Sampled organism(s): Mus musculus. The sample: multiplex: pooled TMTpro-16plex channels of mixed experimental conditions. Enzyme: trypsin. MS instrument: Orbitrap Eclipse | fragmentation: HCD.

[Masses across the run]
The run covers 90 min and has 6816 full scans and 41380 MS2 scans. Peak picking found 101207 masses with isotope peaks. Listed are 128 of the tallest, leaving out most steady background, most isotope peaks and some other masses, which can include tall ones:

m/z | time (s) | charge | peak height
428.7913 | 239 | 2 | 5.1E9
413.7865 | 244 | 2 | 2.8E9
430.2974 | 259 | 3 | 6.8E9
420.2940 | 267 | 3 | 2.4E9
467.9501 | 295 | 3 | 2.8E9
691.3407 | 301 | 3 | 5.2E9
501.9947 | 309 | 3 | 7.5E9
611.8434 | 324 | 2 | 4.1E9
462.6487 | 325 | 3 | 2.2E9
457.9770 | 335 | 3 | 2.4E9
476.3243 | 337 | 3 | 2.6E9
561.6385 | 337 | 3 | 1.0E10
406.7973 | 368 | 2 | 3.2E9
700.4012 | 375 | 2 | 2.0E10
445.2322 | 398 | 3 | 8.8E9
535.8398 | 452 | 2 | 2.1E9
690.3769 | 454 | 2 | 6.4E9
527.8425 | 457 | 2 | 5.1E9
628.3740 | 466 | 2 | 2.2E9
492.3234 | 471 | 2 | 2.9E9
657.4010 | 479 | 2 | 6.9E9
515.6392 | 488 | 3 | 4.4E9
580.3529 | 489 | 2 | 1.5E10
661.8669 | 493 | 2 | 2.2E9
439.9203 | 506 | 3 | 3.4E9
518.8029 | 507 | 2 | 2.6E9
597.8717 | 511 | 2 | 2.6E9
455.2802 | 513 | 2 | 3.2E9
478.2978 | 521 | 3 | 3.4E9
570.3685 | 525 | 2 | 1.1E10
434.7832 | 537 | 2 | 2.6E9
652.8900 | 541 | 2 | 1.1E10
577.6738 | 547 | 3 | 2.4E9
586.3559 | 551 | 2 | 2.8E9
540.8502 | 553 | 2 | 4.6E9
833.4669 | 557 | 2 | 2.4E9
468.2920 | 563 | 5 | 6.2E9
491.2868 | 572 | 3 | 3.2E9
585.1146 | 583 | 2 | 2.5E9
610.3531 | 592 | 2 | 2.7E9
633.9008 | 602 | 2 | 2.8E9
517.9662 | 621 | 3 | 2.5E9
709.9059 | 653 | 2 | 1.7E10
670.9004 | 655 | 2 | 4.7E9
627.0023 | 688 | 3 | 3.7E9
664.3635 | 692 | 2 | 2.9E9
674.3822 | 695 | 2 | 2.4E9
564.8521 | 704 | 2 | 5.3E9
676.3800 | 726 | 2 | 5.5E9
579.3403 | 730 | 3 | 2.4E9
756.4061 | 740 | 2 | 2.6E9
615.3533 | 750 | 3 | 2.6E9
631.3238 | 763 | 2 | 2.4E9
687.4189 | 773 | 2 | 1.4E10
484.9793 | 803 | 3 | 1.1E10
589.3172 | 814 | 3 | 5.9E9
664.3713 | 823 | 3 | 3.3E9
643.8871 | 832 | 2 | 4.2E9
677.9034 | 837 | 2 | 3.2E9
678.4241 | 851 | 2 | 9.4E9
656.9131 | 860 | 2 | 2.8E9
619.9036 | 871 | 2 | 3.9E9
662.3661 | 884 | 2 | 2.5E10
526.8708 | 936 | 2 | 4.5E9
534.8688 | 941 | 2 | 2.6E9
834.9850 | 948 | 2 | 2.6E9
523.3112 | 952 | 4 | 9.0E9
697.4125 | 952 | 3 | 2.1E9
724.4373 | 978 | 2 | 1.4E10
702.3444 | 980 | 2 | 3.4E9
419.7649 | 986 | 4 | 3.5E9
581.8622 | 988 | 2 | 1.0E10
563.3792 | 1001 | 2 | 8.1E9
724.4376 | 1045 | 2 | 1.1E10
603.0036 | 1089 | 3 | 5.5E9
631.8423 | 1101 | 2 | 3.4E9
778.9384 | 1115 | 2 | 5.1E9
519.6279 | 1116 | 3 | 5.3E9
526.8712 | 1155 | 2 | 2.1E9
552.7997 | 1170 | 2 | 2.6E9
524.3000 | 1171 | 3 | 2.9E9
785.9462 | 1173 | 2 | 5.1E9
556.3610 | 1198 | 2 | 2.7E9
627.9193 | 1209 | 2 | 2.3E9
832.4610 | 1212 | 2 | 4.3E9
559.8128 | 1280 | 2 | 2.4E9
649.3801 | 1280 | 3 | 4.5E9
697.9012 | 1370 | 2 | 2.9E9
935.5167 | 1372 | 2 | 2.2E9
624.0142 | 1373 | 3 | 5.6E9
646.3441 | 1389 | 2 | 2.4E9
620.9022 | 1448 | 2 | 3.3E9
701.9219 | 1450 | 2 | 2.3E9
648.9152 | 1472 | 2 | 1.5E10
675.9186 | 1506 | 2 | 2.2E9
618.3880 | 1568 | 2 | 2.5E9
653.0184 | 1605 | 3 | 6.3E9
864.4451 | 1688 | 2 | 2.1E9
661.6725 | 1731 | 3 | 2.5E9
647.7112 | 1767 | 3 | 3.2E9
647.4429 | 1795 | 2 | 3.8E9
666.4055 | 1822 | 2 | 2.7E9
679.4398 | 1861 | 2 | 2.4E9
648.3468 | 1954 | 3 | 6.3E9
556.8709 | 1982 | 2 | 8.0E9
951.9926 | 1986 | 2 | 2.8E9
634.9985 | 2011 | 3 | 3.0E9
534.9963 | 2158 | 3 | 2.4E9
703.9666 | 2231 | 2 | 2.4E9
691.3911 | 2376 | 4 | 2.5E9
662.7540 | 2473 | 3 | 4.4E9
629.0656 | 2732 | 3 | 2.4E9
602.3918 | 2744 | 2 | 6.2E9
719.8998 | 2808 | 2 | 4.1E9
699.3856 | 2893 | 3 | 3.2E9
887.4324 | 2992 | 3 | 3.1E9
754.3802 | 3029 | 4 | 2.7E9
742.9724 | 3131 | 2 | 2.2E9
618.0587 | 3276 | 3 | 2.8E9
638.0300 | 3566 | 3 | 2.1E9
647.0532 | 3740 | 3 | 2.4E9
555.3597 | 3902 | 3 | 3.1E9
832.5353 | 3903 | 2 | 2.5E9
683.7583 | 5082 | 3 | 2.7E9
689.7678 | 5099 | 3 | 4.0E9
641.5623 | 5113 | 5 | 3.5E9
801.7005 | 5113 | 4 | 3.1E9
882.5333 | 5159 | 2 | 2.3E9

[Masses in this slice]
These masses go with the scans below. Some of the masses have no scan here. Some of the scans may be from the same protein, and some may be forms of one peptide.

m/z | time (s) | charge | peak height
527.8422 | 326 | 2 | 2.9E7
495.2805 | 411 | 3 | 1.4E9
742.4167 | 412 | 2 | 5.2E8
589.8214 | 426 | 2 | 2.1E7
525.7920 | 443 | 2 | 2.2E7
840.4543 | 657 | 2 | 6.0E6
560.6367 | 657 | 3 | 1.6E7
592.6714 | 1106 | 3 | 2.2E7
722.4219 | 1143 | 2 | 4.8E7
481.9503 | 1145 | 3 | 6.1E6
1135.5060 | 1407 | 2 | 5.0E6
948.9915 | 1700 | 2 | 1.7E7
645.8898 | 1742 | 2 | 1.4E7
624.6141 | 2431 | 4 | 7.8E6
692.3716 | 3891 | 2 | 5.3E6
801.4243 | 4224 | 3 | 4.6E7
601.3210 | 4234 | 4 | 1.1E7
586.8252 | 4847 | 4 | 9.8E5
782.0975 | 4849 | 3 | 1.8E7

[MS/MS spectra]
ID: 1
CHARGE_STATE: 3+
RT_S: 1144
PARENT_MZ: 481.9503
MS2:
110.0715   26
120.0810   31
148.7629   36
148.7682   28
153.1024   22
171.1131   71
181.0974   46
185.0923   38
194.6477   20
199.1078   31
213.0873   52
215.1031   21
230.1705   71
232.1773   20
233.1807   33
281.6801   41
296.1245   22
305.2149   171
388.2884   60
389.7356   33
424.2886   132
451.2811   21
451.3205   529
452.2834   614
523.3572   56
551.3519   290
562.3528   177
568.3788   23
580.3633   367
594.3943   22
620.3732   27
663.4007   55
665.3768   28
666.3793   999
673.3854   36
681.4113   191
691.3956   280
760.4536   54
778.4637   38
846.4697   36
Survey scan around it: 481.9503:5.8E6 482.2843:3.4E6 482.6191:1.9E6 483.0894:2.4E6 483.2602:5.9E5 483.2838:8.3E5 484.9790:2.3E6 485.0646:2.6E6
Peptide call: (tmtpro)-FVDPTEK(tmtpro) (prob. 99%)
Source protein: Glycine--tRNA ligase (Gars1, Q9CZD3)
Labelled peaks: 451.3205 is y1, 580.3633 is y2, 681.4113 is y3, 778.4637 is y4, 389.7356 is y4²⁺, 452.2834 is b1, 551.3519 is b2, 666.3793 is b3, 562.3528 is y2-H2O, 281.6801 is y2-H2O²⁺, 663.4007 is y3-H2O, 760.4536 is y4-H2O, 846.4697 is b5-H2O, 424.2886 is a1, 523.3572 is a2, 171.1131 is internal PT-CO, 181.0974 is internal PT-H2O, 185.0923 is internal DP-CO, 199.1078 is internal PT, 213.0873 is internal DP, 215.1031 is internal VD, 120.0810 is imm F, 305.2149 is tag ion

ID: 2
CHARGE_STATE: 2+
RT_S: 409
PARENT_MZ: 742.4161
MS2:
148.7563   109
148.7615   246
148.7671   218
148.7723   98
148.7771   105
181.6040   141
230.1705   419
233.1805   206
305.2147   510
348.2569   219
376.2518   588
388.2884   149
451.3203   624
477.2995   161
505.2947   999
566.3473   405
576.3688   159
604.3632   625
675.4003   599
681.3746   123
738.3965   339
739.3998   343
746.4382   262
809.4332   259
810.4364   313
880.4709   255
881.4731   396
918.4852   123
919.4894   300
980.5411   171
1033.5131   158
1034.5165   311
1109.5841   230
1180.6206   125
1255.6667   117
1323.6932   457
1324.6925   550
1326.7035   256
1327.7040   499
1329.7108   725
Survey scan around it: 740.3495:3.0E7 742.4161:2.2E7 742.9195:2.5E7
Peptide call: (tmtpro)-AEVAAGDDK(tmtpro) (prob. 99%)
Source protein: 14-3-3 protein zeta/delta (Ywhaz, P63101)
Labelled peaks: 451.3203 is y1, 566.3473 is y2, 681.3746 is y3, 738.3965 is y4, 809.4332 is y5, 880.4709 is y6, 376.2518 is b1, 505.2947 is b2, 604.3632 is b3, 675.4003 is b4, 746.4382 is b5, 918.4852 is b7, 1033.5131 is b8, 348.2569 is a1, 477.2995 is a2, 576.3688 is a3, 305.2147 is tag ion

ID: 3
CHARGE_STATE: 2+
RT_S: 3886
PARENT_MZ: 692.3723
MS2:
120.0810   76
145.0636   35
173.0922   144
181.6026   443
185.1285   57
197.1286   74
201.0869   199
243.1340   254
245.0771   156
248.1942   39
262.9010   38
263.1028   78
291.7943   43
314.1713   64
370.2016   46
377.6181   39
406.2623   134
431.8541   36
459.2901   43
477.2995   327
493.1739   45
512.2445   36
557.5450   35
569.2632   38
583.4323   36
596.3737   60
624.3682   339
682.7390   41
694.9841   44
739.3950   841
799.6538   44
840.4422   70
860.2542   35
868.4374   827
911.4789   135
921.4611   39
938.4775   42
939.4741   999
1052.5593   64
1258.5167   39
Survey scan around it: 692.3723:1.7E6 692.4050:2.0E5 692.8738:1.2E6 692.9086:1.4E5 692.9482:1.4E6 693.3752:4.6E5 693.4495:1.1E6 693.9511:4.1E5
Peptide call: (tmtpro)-TAFDEAIAEL (prob. 99%)
Source protein: 14-3-3 protein zeta/delta (Ywhaz, P63101) (or a close relative)
Labelled peaks: 406.2623 is b1, 477.2995 is b2, 624.3682 is b3, 739.3950 is b4, 868.4374 is b5, 939.4741 is b6, 1052.5593 is b7, 243.1340 is y2-H2O, 314.1713 is y3-H2O, 459.2901 is b2-H2O, 921.4611 is b6-H2O, 596.3737 is a3, 840.4422 is a5, 911.4789 is a6, 173.0922 is internal EA-CO, 185.1285 is internal AI, 201.0869 is internal EA, 245.0771 is internal DE, 263.1028 is internal FD, 120.0810 is imm F

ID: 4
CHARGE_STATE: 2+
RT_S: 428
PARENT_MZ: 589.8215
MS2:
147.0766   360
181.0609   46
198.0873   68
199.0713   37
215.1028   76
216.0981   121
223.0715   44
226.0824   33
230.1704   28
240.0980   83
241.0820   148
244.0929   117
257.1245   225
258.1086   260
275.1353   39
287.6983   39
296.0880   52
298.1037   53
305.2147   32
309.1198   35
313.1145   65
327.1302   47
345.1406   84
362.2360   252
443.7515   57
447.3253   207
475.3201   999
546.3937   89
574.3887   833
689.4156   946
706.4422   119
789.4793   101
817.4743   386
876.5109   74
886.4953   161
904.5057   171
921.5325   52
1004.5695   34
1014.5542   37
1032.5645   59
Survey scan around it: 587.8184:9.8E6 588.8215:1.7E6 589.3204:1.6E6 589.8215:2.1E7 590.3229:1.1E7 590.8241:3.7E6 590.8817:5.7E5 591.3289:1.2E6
Peptide call: (tmtpro)-GIVDQSQQ (prob. 99%)
Source protein: 14-3-3 protein zeta/delta (Ywhaz, P63101)
Labelled peaks: 147.0766 is y1, 275.1353 is y2, 362.2360 is b1, 475.3201 is b2, 574.3887 is b3, 689.4156 is b4, 817.4743 is b5, 904.5057 is b6, 1032.5645 is b7, 257.1245 is y2-H2O, 258.1086 is y2-NH3, 345.1406 is y3-NH3, 886.4953 is b6-H2O, 1014.5542 is b7-H2O, 447.3253 is a2, 546.3937 is a3, 789.4793 is a5, 876.5109 is a6, 1004.5695 is a7, 198.0873 is internal QS-H2O, 215.1028 is internal VD, 216.0981 is internal QS, 244.0929 is internal DQ, 305.2147 is tag ion

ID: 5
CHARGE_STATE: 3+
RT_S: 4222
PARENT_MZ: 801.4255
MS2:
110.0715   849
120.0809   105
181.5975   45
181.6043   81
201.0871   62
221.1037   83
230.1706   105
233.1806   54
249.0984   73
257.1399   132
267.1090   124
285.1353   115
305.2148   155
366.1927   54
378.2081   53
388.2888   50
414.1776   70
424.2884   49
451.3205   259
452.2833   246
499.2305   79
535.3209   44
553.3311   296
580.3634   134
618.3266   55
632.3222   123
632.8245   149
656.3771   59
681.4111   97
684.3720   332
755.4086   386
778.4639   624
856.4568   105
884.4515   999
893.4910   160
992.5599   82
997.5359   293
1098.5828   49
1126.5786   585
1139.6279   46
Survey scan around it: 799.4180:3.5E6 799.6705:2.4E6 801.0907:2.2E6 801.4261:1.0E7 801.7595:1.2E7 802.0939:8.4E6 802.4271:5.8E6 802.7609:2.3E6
Relative to scan 1, the neutral mass is about 958.43 Da heavier. The peaks in common include that scan's b1, y1, y2, y3 and y4.
Peptide call: (tmtpro)-FTMAEIEHFVDPTEK(tmtpro) (prob. 99%)
Source protein: Glycine--tRNA ligase (Gars1, Q9CZD3)
Labelled peaks: 451.3205 is y1, 580.3634 is y2, 681.4111 is y3, 778.4639 is y4, 893.4910 is y5, 992.5599 is y6, 1139.6279 is y7, 452.2833 is b1, 553.3311 is b2, 684.3720 is b3, 755.4086 is b4, 884.4515 is b5, 997.5359 is b6, 1126.5786 is b7, 632.3222 is b8²⁺, 535.3209 is b2-H2O, 424.2884 is a1, 656.3771 is a3, 856.4568 is a5, 1098.5828 is a7, 201.0871 is internal AE, 249.0984 is internal EH-H2O, 257.1399 is internal HF-CO, 267.1090 is internal EH, 285.1353 is internal HF, 414.1776 is internal EHF, 499.2305 is internal HFVD, 110.0715 is imm H, 120.0809 is imm F, 305.2148 is tag ion, 632.8245 is b8²⁺ M+1

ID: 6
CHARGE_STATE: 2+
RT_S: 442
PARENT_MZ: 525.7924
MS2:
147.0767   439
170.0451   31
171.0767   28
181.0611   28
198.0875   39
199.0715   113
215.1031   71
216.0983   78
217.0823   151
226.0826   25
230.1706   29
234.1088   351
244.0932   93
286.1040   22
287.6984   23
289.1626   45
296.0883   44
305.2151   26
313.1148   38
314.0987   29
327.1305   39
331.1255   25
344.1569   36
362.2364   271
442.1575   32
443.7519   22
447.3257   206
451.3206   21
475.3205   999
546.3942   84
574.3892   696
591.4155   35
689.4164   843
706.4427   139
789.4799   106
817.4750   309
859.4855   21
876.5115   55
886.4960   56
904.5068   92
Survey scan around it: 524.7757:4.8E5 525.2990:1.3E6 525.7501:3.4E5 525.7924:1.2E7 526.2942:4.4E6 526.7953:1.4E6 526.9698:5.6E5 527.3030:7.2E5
Compared with scan 4, this peptide measures about 128.06 Da lighter. Shared peaks include scan 4's b1, b2, b3, b4, b5, b6 and y1.
Peptide call: (tmtpro)-GIVDQSQ (prob. 99%)
Source protein: 14-3-3 protein zeta/delta (Ywhaz, P63101)
Labelled peaks: 147.0767 is y1, 234.1088 is y2, 362.2364 is b1, 475.3205 is b2, 574.3892 is b3, 689.4164 is b4, 817.4750 is b5, 904.5068 is b6, 216.0983 is y2-H2O, 217.0823 is y2-NH3, 344.1569 is y3-H2O, 886.4960 is b6-H2O, 447.3257 is a2, 546.3942 is a3, 789.4799 is a5, 876.5115 is a6, 215.1031 is internal VD, 244.0932 is internal DQ, 313.1148 is internal DQS-H2O, 331.1255 is internal DQS, 305.2151 is tag ion

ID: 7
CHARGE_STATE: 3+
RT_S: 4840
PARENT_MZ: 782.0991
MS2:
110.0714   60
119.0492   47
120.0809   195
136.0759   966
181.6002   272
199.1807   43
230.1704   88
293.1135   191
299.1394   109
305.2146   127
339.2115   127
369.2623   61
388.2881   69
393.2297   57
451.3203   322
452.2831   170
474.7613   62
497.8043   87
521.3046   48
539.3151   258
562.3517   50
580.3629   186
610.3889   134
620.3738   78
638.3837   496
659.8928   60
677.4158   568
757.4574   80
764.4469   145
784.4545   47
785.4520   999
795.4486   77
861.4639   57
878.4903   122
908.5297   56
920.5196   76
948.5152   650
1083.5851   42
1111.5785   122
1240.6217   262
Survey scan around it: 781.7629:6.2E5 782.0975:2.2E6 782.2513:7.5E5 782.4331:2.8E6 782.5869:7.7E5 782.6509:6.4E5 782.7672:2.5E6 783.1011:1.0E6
Peptide call: (tmtpro)-FSVFYYEILNSPEK(tmtpro) (prob. 99%)
Source protein: 14-3-3 protein zeta/delta (Ywhaz, P63101) (or a close relative)
Labelled peaks: 451.3203 is y1, 580.3629 is y2, 677.4158 is y3, 339.2115 is y3²⁺, 764.4469 is y4, 878.4903 is y5, 452.2831 is b1, 539.3151 is b2, 638.3837 is b3, 785.4520 is b4, 948.5152 is b5, 1111.5785 is b6, 1240.6217 is b7, 562.3517 is y2-H2O, 861.4639 is y5-NH3, 521.3046 is b2-H2O, 620.3738 is b3-H2O, 610.3889 is a3, 757.4574 is a4, 920.5196 is a5, 1083.5851 is a6, 293.1135 is internal YE, 120.0809 is imm F, 136.0759 is imm Y, 305.2146 is tag ion

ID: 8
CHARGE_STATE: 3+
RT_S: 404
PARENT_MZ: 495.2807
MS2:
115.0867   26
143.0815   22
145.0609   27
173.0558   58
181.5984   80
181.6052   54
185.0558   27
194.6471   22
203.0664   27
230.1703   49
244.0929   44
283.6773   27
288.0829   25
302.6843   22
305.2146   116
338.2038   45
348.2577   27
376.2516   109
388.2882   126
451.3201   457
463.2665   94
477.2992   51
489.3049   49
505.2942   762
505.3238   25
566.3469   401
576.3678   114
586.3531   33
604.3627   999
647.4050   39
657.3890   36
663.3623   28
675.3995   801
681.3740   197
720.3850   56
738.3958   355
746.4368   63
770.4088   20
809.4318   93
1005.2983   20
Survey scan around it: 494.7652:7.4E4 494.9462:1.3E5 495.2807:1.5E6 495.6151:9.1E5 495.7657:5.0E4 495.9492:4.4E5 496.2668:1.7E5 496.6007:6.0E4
The same neutral mass as scan 2, at another charge and at about the same time. Shared peaks include scan 2's b3, b4, b5, y1, y2, y3, y4 and y5.
Peptide call: (tmtpro)-AEVAAGDDK(tmtpro) (prob. 99%)
Source protein: 14-3-3 protein zeta/delta (Ywhaz, P63101)
Labelled peaks: 451.3201 is y1, 566.3469 is y2, 283.6773 is y2²⁺, 681.3740 is y3, 738.3958 is y4, 809.4318 is y5, 376.2516 is b1, 505.2942 is b2, 604.3627 is b3, 675.3995 is b4, 746.4368 is b5, 663.3623 is y3-H2O, 720.3850 is y4-H2O, 586.3531 is b3-H2O, 657.3890 is b4-H2O, 348.2577 is a1, 477.2992 is a2, 576.3678 is a3, 647.4050 is a4, 115.0867 is internal AA-CO, 143.0815 is internal AA, 145.0609 is internal GD-CO, 173.0558 is internal GD, 244.0929 is internal AGD, 288.0829 is internal GDD, 305.2146 is tag ion

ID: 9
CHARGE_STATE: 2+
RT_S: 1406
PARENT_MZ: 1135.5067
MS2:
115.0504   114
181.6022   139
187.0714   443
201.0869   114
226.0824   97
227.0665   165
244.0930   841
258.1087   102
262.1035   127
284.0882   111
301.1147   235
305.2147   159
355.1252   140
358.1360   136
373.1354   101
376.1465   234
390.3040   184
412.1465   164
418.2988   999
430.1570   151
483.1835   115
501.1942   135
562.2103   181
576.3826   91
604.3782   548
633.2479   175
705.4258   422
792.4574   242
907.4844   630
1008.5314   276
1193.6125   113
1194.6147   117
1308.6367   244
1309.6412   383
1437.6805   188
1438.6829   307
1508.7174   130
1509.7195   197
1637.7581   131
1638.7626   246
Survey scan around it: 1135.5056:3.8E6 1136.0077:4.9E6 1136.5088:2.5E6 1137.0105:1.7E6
Peptide call: (tmtpro)-LWTSDTQGDEAEAGEGGEN (prob. 99%)
Source protein: 14-3-3 protein zeta/delta (Ywhaz, P63101)
Labelled peaks: 262.1035 is y2, 376.1465 is y4, 562.2103 is y6, 633.2479 is y7, 418.2988 is b1, 604.3782 is b2, 705.4258 is b3, 792.4574 is b4, 907.4844 is b5, 1008.5314 is b6, 1193.6125 is b8, 1308.6367 is b9, 1437.6805 is b10, 1508.7174 is b11, 1637.7581 is b12, 115.0504 is y1-H2O, 244.0930 is y2-H2O, 301.1147 is y3-H2O, 358.1360 is y4-H2O, 390.3040 is a1, 576.3826 is a2, 187.0714 is internal GE, 201.0869 is internal EA, 258.1087 is internal EAG, 373.1354 is internal GDEA, 430.1570 is internal QGDE, 305.2147 is tag ion, 1194.6147 is b8 M+1, 1309.6412 is b9 M+1, 1438.6829 is b10 M+1, 1509.7195 is b11 M+1, 1638.7626 is b12 M+1

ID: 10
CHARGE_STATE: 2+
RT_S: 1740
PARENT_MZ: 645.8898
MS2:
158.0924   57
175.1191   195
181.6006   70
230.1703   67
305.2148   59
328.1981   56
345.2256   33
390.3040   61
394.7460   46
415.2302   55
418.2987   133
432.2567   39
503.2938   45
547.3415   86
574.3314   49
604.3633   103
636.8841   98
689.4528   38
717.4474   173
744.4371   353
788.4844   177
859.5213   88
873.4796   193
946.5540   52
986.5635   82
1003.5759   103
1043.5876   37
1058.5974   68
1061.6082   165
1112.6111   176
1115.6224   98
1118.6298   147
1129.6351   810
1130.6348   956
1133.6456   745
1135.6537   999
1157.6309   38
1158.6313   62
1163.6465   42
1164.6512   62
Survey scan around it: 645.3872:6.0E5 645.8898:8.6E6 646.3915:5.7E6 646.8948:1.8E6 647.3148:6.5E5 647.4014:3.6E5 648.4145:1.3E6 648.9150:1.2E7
Peptide call: no confident match

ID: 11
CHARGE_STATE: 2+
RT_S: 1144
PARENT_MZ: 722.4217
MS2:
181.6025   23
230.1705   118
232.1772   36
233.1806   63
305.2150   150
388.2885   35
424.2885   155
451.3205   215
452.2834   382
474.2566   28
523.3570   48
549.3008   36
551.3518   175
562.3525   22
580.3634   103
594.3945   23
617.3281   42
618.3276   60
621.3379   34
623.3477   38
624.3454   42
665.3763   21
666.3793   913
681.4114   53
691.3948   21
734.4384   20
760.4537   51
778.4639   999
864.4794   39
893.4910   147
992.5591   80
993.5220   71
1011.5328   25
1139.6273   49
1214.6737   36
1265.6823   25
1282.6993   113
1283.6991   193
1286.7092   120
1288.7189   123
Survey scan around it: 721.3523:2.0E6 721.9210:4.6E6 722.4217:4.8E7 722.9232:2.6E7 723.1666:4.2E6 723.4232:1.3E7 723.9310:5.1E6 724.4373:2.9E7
Same neutral mass as scan 1, at another charge and at about the same time. Shared peaks include scan 1's b1, b2, b3, y1, y2, y3 and y4.
Peptide call: (tmtpro)-FVDPTEK(tmtpro) (prob. 99%)
Source protein: Glycine--tRNA ligase (Gars1, Q9CZD3)
Labelled peaks: 451.3205 is y1, 580.3634 is y2, 681.4114 is y3, 778.4639 is y4, 893.4910 is y5, 992.5591 is y6, 452.2834 is b1, 551.3518 is b2, 666.3793 is b3, 864.4794 is b5, 993.5220 is b6, 562.3525 is y2-H2O, 760.4537 is y4-H2O, 424.2885 is a1, 523.3570 is a2, 305.2150 is tag ion

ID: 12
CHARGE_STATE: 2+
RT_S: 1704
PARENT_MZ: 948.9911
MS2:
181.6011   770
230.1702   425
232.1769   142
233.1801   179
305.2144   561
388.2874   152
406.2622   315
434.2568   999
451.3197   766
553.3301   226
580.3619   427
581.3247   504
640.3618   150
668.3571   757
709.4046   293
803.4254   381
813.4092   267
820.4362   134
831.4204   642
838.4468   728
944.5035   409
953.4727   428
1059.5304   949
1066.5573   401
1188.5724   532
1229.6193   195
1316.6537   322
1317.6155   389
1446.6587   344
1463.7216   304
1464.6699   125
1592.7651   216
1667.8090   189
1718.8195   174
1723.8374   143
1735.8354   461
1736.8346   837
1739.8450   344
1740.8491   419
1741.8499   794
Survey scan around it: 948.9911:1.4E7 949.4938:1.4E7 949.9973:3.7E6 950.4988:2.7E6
Peptide call: (tmtpro)-EFSYLDEEEK(tmtpro) (prob. 99%)
Source protein: DnaJ homolog subfamily C member 2 (Dnajc2, P54103)
Labelled peaks: 451.3197 is y1, 580.3619 is y2, 709.4046 is y3, 838.4468 is y4, 953.4727 is y5, 1066.5573 is y6, 1229.6193 is y7, 1316.6537 is y8, 1463.7216 is y9, 434.2568 is b1, 581.3247 is b2, 668.3571 is b3, 831.4204 is b4, 944.5035 is b5, 1059.5304 is b6, 1188.5724 is b7, 1317.6155 is b8, 1446.6587 is b9, 820.4362 is y4-H2O, 813.4092 is b4-H2O, 406.2622 is a1, 553.3301 is a2, 640.3618 is a3, 803.4254 is a4, 305.2144 is tag ion

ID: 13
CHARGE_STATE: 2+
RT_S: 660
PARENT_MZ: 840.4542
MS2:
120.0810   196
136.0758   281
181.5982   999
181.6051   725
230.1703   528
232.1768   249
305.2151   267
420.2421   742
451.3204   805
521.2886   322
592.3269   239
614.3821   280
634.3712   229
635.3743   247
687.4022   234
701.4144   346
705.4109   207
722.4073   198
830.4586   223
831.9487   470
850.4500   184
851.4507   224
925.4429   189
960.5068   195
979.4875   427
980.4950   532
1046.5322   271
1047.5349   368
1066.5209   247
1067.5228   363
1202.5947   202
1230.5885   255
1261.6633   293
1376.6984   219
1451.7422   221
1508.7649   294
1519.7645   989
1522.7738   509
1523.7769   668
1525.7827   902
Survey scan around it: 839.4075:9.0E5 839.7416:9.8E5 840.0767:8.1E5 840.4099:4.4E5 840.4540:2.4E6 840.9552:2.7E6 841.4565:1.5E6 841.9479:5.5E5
Peptide call: (tmtpro)-DTLSEESYK(tmtpro) (prob. 99%)
Source protein: 14-3-3 protein zeta/delta (Ywhaz, P63101) (or a close relative)
Labelled peaks: 451.3204 is y1, 614.3821 is y2, 701.4144 is y3, 830.4586 is y4, 1046.5322 is y6, 420.2421 is b1, 521.2886 is b2, 634.3712 is b3, 850.4500 is b5, 979.4875 is b6, 1066.5209 is b7, 136.0758 is imm Y, 305.2151 is tag ion

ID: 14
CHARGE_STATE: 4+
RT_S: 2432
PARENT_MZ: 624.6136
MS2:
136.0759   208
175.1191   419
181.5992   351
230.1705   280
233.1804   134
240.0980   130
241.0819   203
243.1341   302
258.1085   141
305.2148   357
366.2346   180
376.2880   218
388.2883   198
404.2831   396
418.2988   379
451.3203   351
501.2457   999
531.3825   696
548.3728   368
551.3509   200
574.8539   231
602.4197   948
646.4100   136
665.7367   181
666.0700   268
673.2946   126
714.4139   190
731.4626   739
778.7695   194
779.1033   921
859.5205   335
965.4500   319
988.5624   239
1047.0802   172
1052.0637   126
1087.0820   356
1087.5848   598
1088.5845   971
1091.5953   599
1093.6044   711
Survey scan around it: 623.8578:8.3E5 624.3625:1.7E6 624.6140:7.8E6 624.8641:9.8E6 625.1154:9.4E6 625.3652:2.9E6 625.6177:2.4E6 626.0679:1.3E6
Peptide call: (tmtpro)-VFYLK(tmtpro)MK(tmtpro)GDYYR (prob. 99%)
Source protein: 14-3-3 protein zeta/delta (Ywhaz, P63101) (or a close relative)
Labelled peaks: 175.1191 is y1, 501.2457 is y3, 673.2946 is y5, 404.2831 is b1, 551.3509 is b2, 714.4139 is b3, 665.7367 is b9³⁺, 1087.5848 is y6-H2O, 376.2880 is a1, 136.0759 is imm Y, 305.2148 is tag ion, 666.0700 is b9³⁺ M+1

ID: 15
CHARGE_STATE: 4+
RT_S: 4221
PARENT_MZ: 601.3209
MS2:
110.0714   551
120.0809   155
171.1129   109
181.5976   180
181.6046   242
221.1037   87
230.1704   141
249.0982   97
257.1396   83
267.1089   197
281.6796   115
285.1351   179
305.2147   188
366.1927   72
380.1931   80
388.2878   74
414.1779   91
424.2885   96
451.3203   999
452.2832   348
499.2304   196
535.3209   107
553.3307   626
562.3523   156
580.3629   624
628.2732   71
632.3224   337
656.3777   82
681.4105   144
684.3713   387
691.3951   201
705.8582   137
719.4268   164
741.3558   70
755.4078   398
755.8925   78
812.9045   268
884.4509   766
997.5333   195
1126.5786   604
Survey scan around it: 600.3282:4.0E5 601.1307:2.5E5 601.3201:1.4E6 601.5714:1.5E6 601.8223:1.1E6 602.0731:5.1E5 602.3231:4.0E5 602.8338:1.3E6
Same neutral mass as scan 5, at another charge and at about the same time. Recurring here: scan 5's b4, b5, b6, b7, b8²⁺, y1, y2 and y3.
Peptide call: (tmtpro)-FTMAEIEHFVDPTEK(tmtpro) (prob. 99%)
Source protein: Glycine--tRNA ligase (Gars1, Q9CZD3)
Labelled peaks: 451.3203 is y1, 580.3629 is y2, 681.4105 is y3, 452.2832 is b1, 553.3307 is b2, 684.3713 is b3, 755.4078 is b4, 884.4509 is b5, 997.5333 is b6, 1126.5786 is b7, 632.3224 is b8²⁺, 705.8582 is b9²⁺, 812.9045 is b11²⁺, 562.3523 is y2-H2O, 281.6796 is y2-H2O²⁺, 535.3209 is b2-H2O, 424.2885 is a1, 656.3777 is a3, 249.0982 is internal EH-H2O, 257.1396 is internal HF-CO, 267.1089 is internal EH, 285.1351 is internal HF, 380.1931 is internal IEH, 414.1779 is internal EHF, 499.2304 is internal HFVD, 110.0714 is imm H, 120.0809 is imm F, 305.2147 is tag ion

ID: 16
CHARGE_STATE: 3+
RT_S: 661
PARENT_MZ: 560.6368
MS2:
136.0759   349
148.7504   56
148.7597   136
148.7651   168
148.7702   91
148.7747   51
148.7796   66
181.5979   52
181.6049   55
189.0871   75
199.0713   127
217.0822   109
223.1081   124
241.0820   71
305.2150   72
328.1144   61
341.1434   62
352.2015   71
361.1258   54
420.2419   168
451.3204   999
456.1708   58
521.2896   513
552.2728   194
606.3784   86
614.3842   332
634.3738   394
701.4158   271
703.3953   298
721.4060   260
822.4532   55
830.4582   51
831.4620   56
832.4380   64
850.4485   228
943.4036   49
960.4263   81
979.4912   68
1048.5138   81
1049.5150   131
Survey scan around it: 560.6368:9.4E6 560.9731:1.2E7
The same neutral mass as scan 13, in a different charge state and at about the same time. Shared peaks include scan 13's b2, b3, b5, b6, y1, y2, y3 and y4.
Peptide call: (tmtpro)-DTLSEESYK(tmtpro) (prob. 99%)
Source protein: 14-3-3 protein zeta/delta (Ywhaz, P63101) (or a close relative)
Labelled peaks: 451.3204 is y1, 614.3842 is y2, 701.4158 is y3, 830.4582 is y4, 420.2419 is b1, 521.2896 is b2, 634.3738 is b3, 721.4060 is b4, 850.4485 is b5, 979.4912 is b6, 703.3953 is b4-H2O, 832.4380 is b5-H2O, 1048.5138 is b7-H2O, 606.3784 is a3, 822.4532 is a5, 189.0871 is internal SE-CO, 199.0713 is internal SE-H2O, 217.0822 is internal SE, 136.0759 is imm Y, 305.2150 is tag ion

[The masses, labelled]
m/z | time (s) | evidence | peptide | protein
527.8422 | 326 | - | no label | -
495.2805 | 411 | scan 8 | (tmtpro)-AEVAAGDDK(tmtpro) | Ywhaz
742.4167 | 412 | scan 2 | (tmtpro)-AEVAAGDDK(tmtpro) | Ywhaz
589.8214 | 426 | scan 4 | (tmtpro)-GIVDQSQQ | Ywhaz
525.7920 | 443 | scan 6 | (tmtpro)-GIVDQSQ | Ywhaz
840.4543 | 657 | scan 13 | (tmtpro)-DTLSEESYK(tmtpro) | Ywhaz (or a close relative)
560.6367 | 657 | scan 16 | (tmtpro)-DTLSEESYK(tmtpro) | Ywhaz (or a close relative)
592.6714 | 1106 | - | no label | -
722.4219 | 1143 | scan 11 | (tmtpro)-FVDPTEK(tmtpro) | Gars1
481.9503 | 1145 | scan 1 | (tmtpro)-FVDPTEK(tmtpro) | Gars1
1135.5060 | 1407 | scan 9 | (tmtpro)-LWTSDTQGDEAEAGEGGEN | Ywhaz
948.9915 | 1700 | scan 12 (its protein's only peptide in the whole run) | (tmtpro)-EFSYLDEEEK(tmtpro) | Dnajc2 (rests on one peptide)
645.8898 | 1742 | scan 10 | no label | -
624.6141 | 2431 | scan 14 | (tmtpro)-VFYLK(tmtpro)MK(tmtpro)GDYYR | Ywhaz (or a close relative)
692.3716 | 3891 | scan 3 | (tmtpro)-TAFDEAIAEL | Ywhaz (or a close relative)
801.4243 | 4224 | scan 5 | (tmtpro)-FTMAEIEHFVDPTEK(tmtpro) | Gars1
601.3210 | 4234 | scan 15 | (tmtpro)-FTMAEIEHFVDPTEK(tmtpro) | Gars1
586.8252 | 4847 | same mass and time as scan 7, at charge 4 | (tmtpro)-FSVFYYEILNSPEK(tmtpro) | Ywhaz (or a close relative)
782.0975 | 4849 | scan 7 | (tmtpro)-FSVFYYEILNSPEK(tmtpro) | Ywhaz (or a close relative)

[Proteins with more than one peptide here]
- Scans 1, 5, 11 and 15: 2 peptides of Glycine--tRNA ligase (Gars1, Q9CZD3). These scans cover residues 336-350 of its 729 residues.
- Scans 2, 3, 4, 6, 7, 8, 9, 13, 14 and 16: 8 peptides of 14-3-3 protein zeta/delta (Ywhaz, P63101). These scans cover residues 116-127, 130-138, 140-147, 174-187, 194-212 and 227-245 of its 245 residues. 4 of the peptides could also come from a close relative.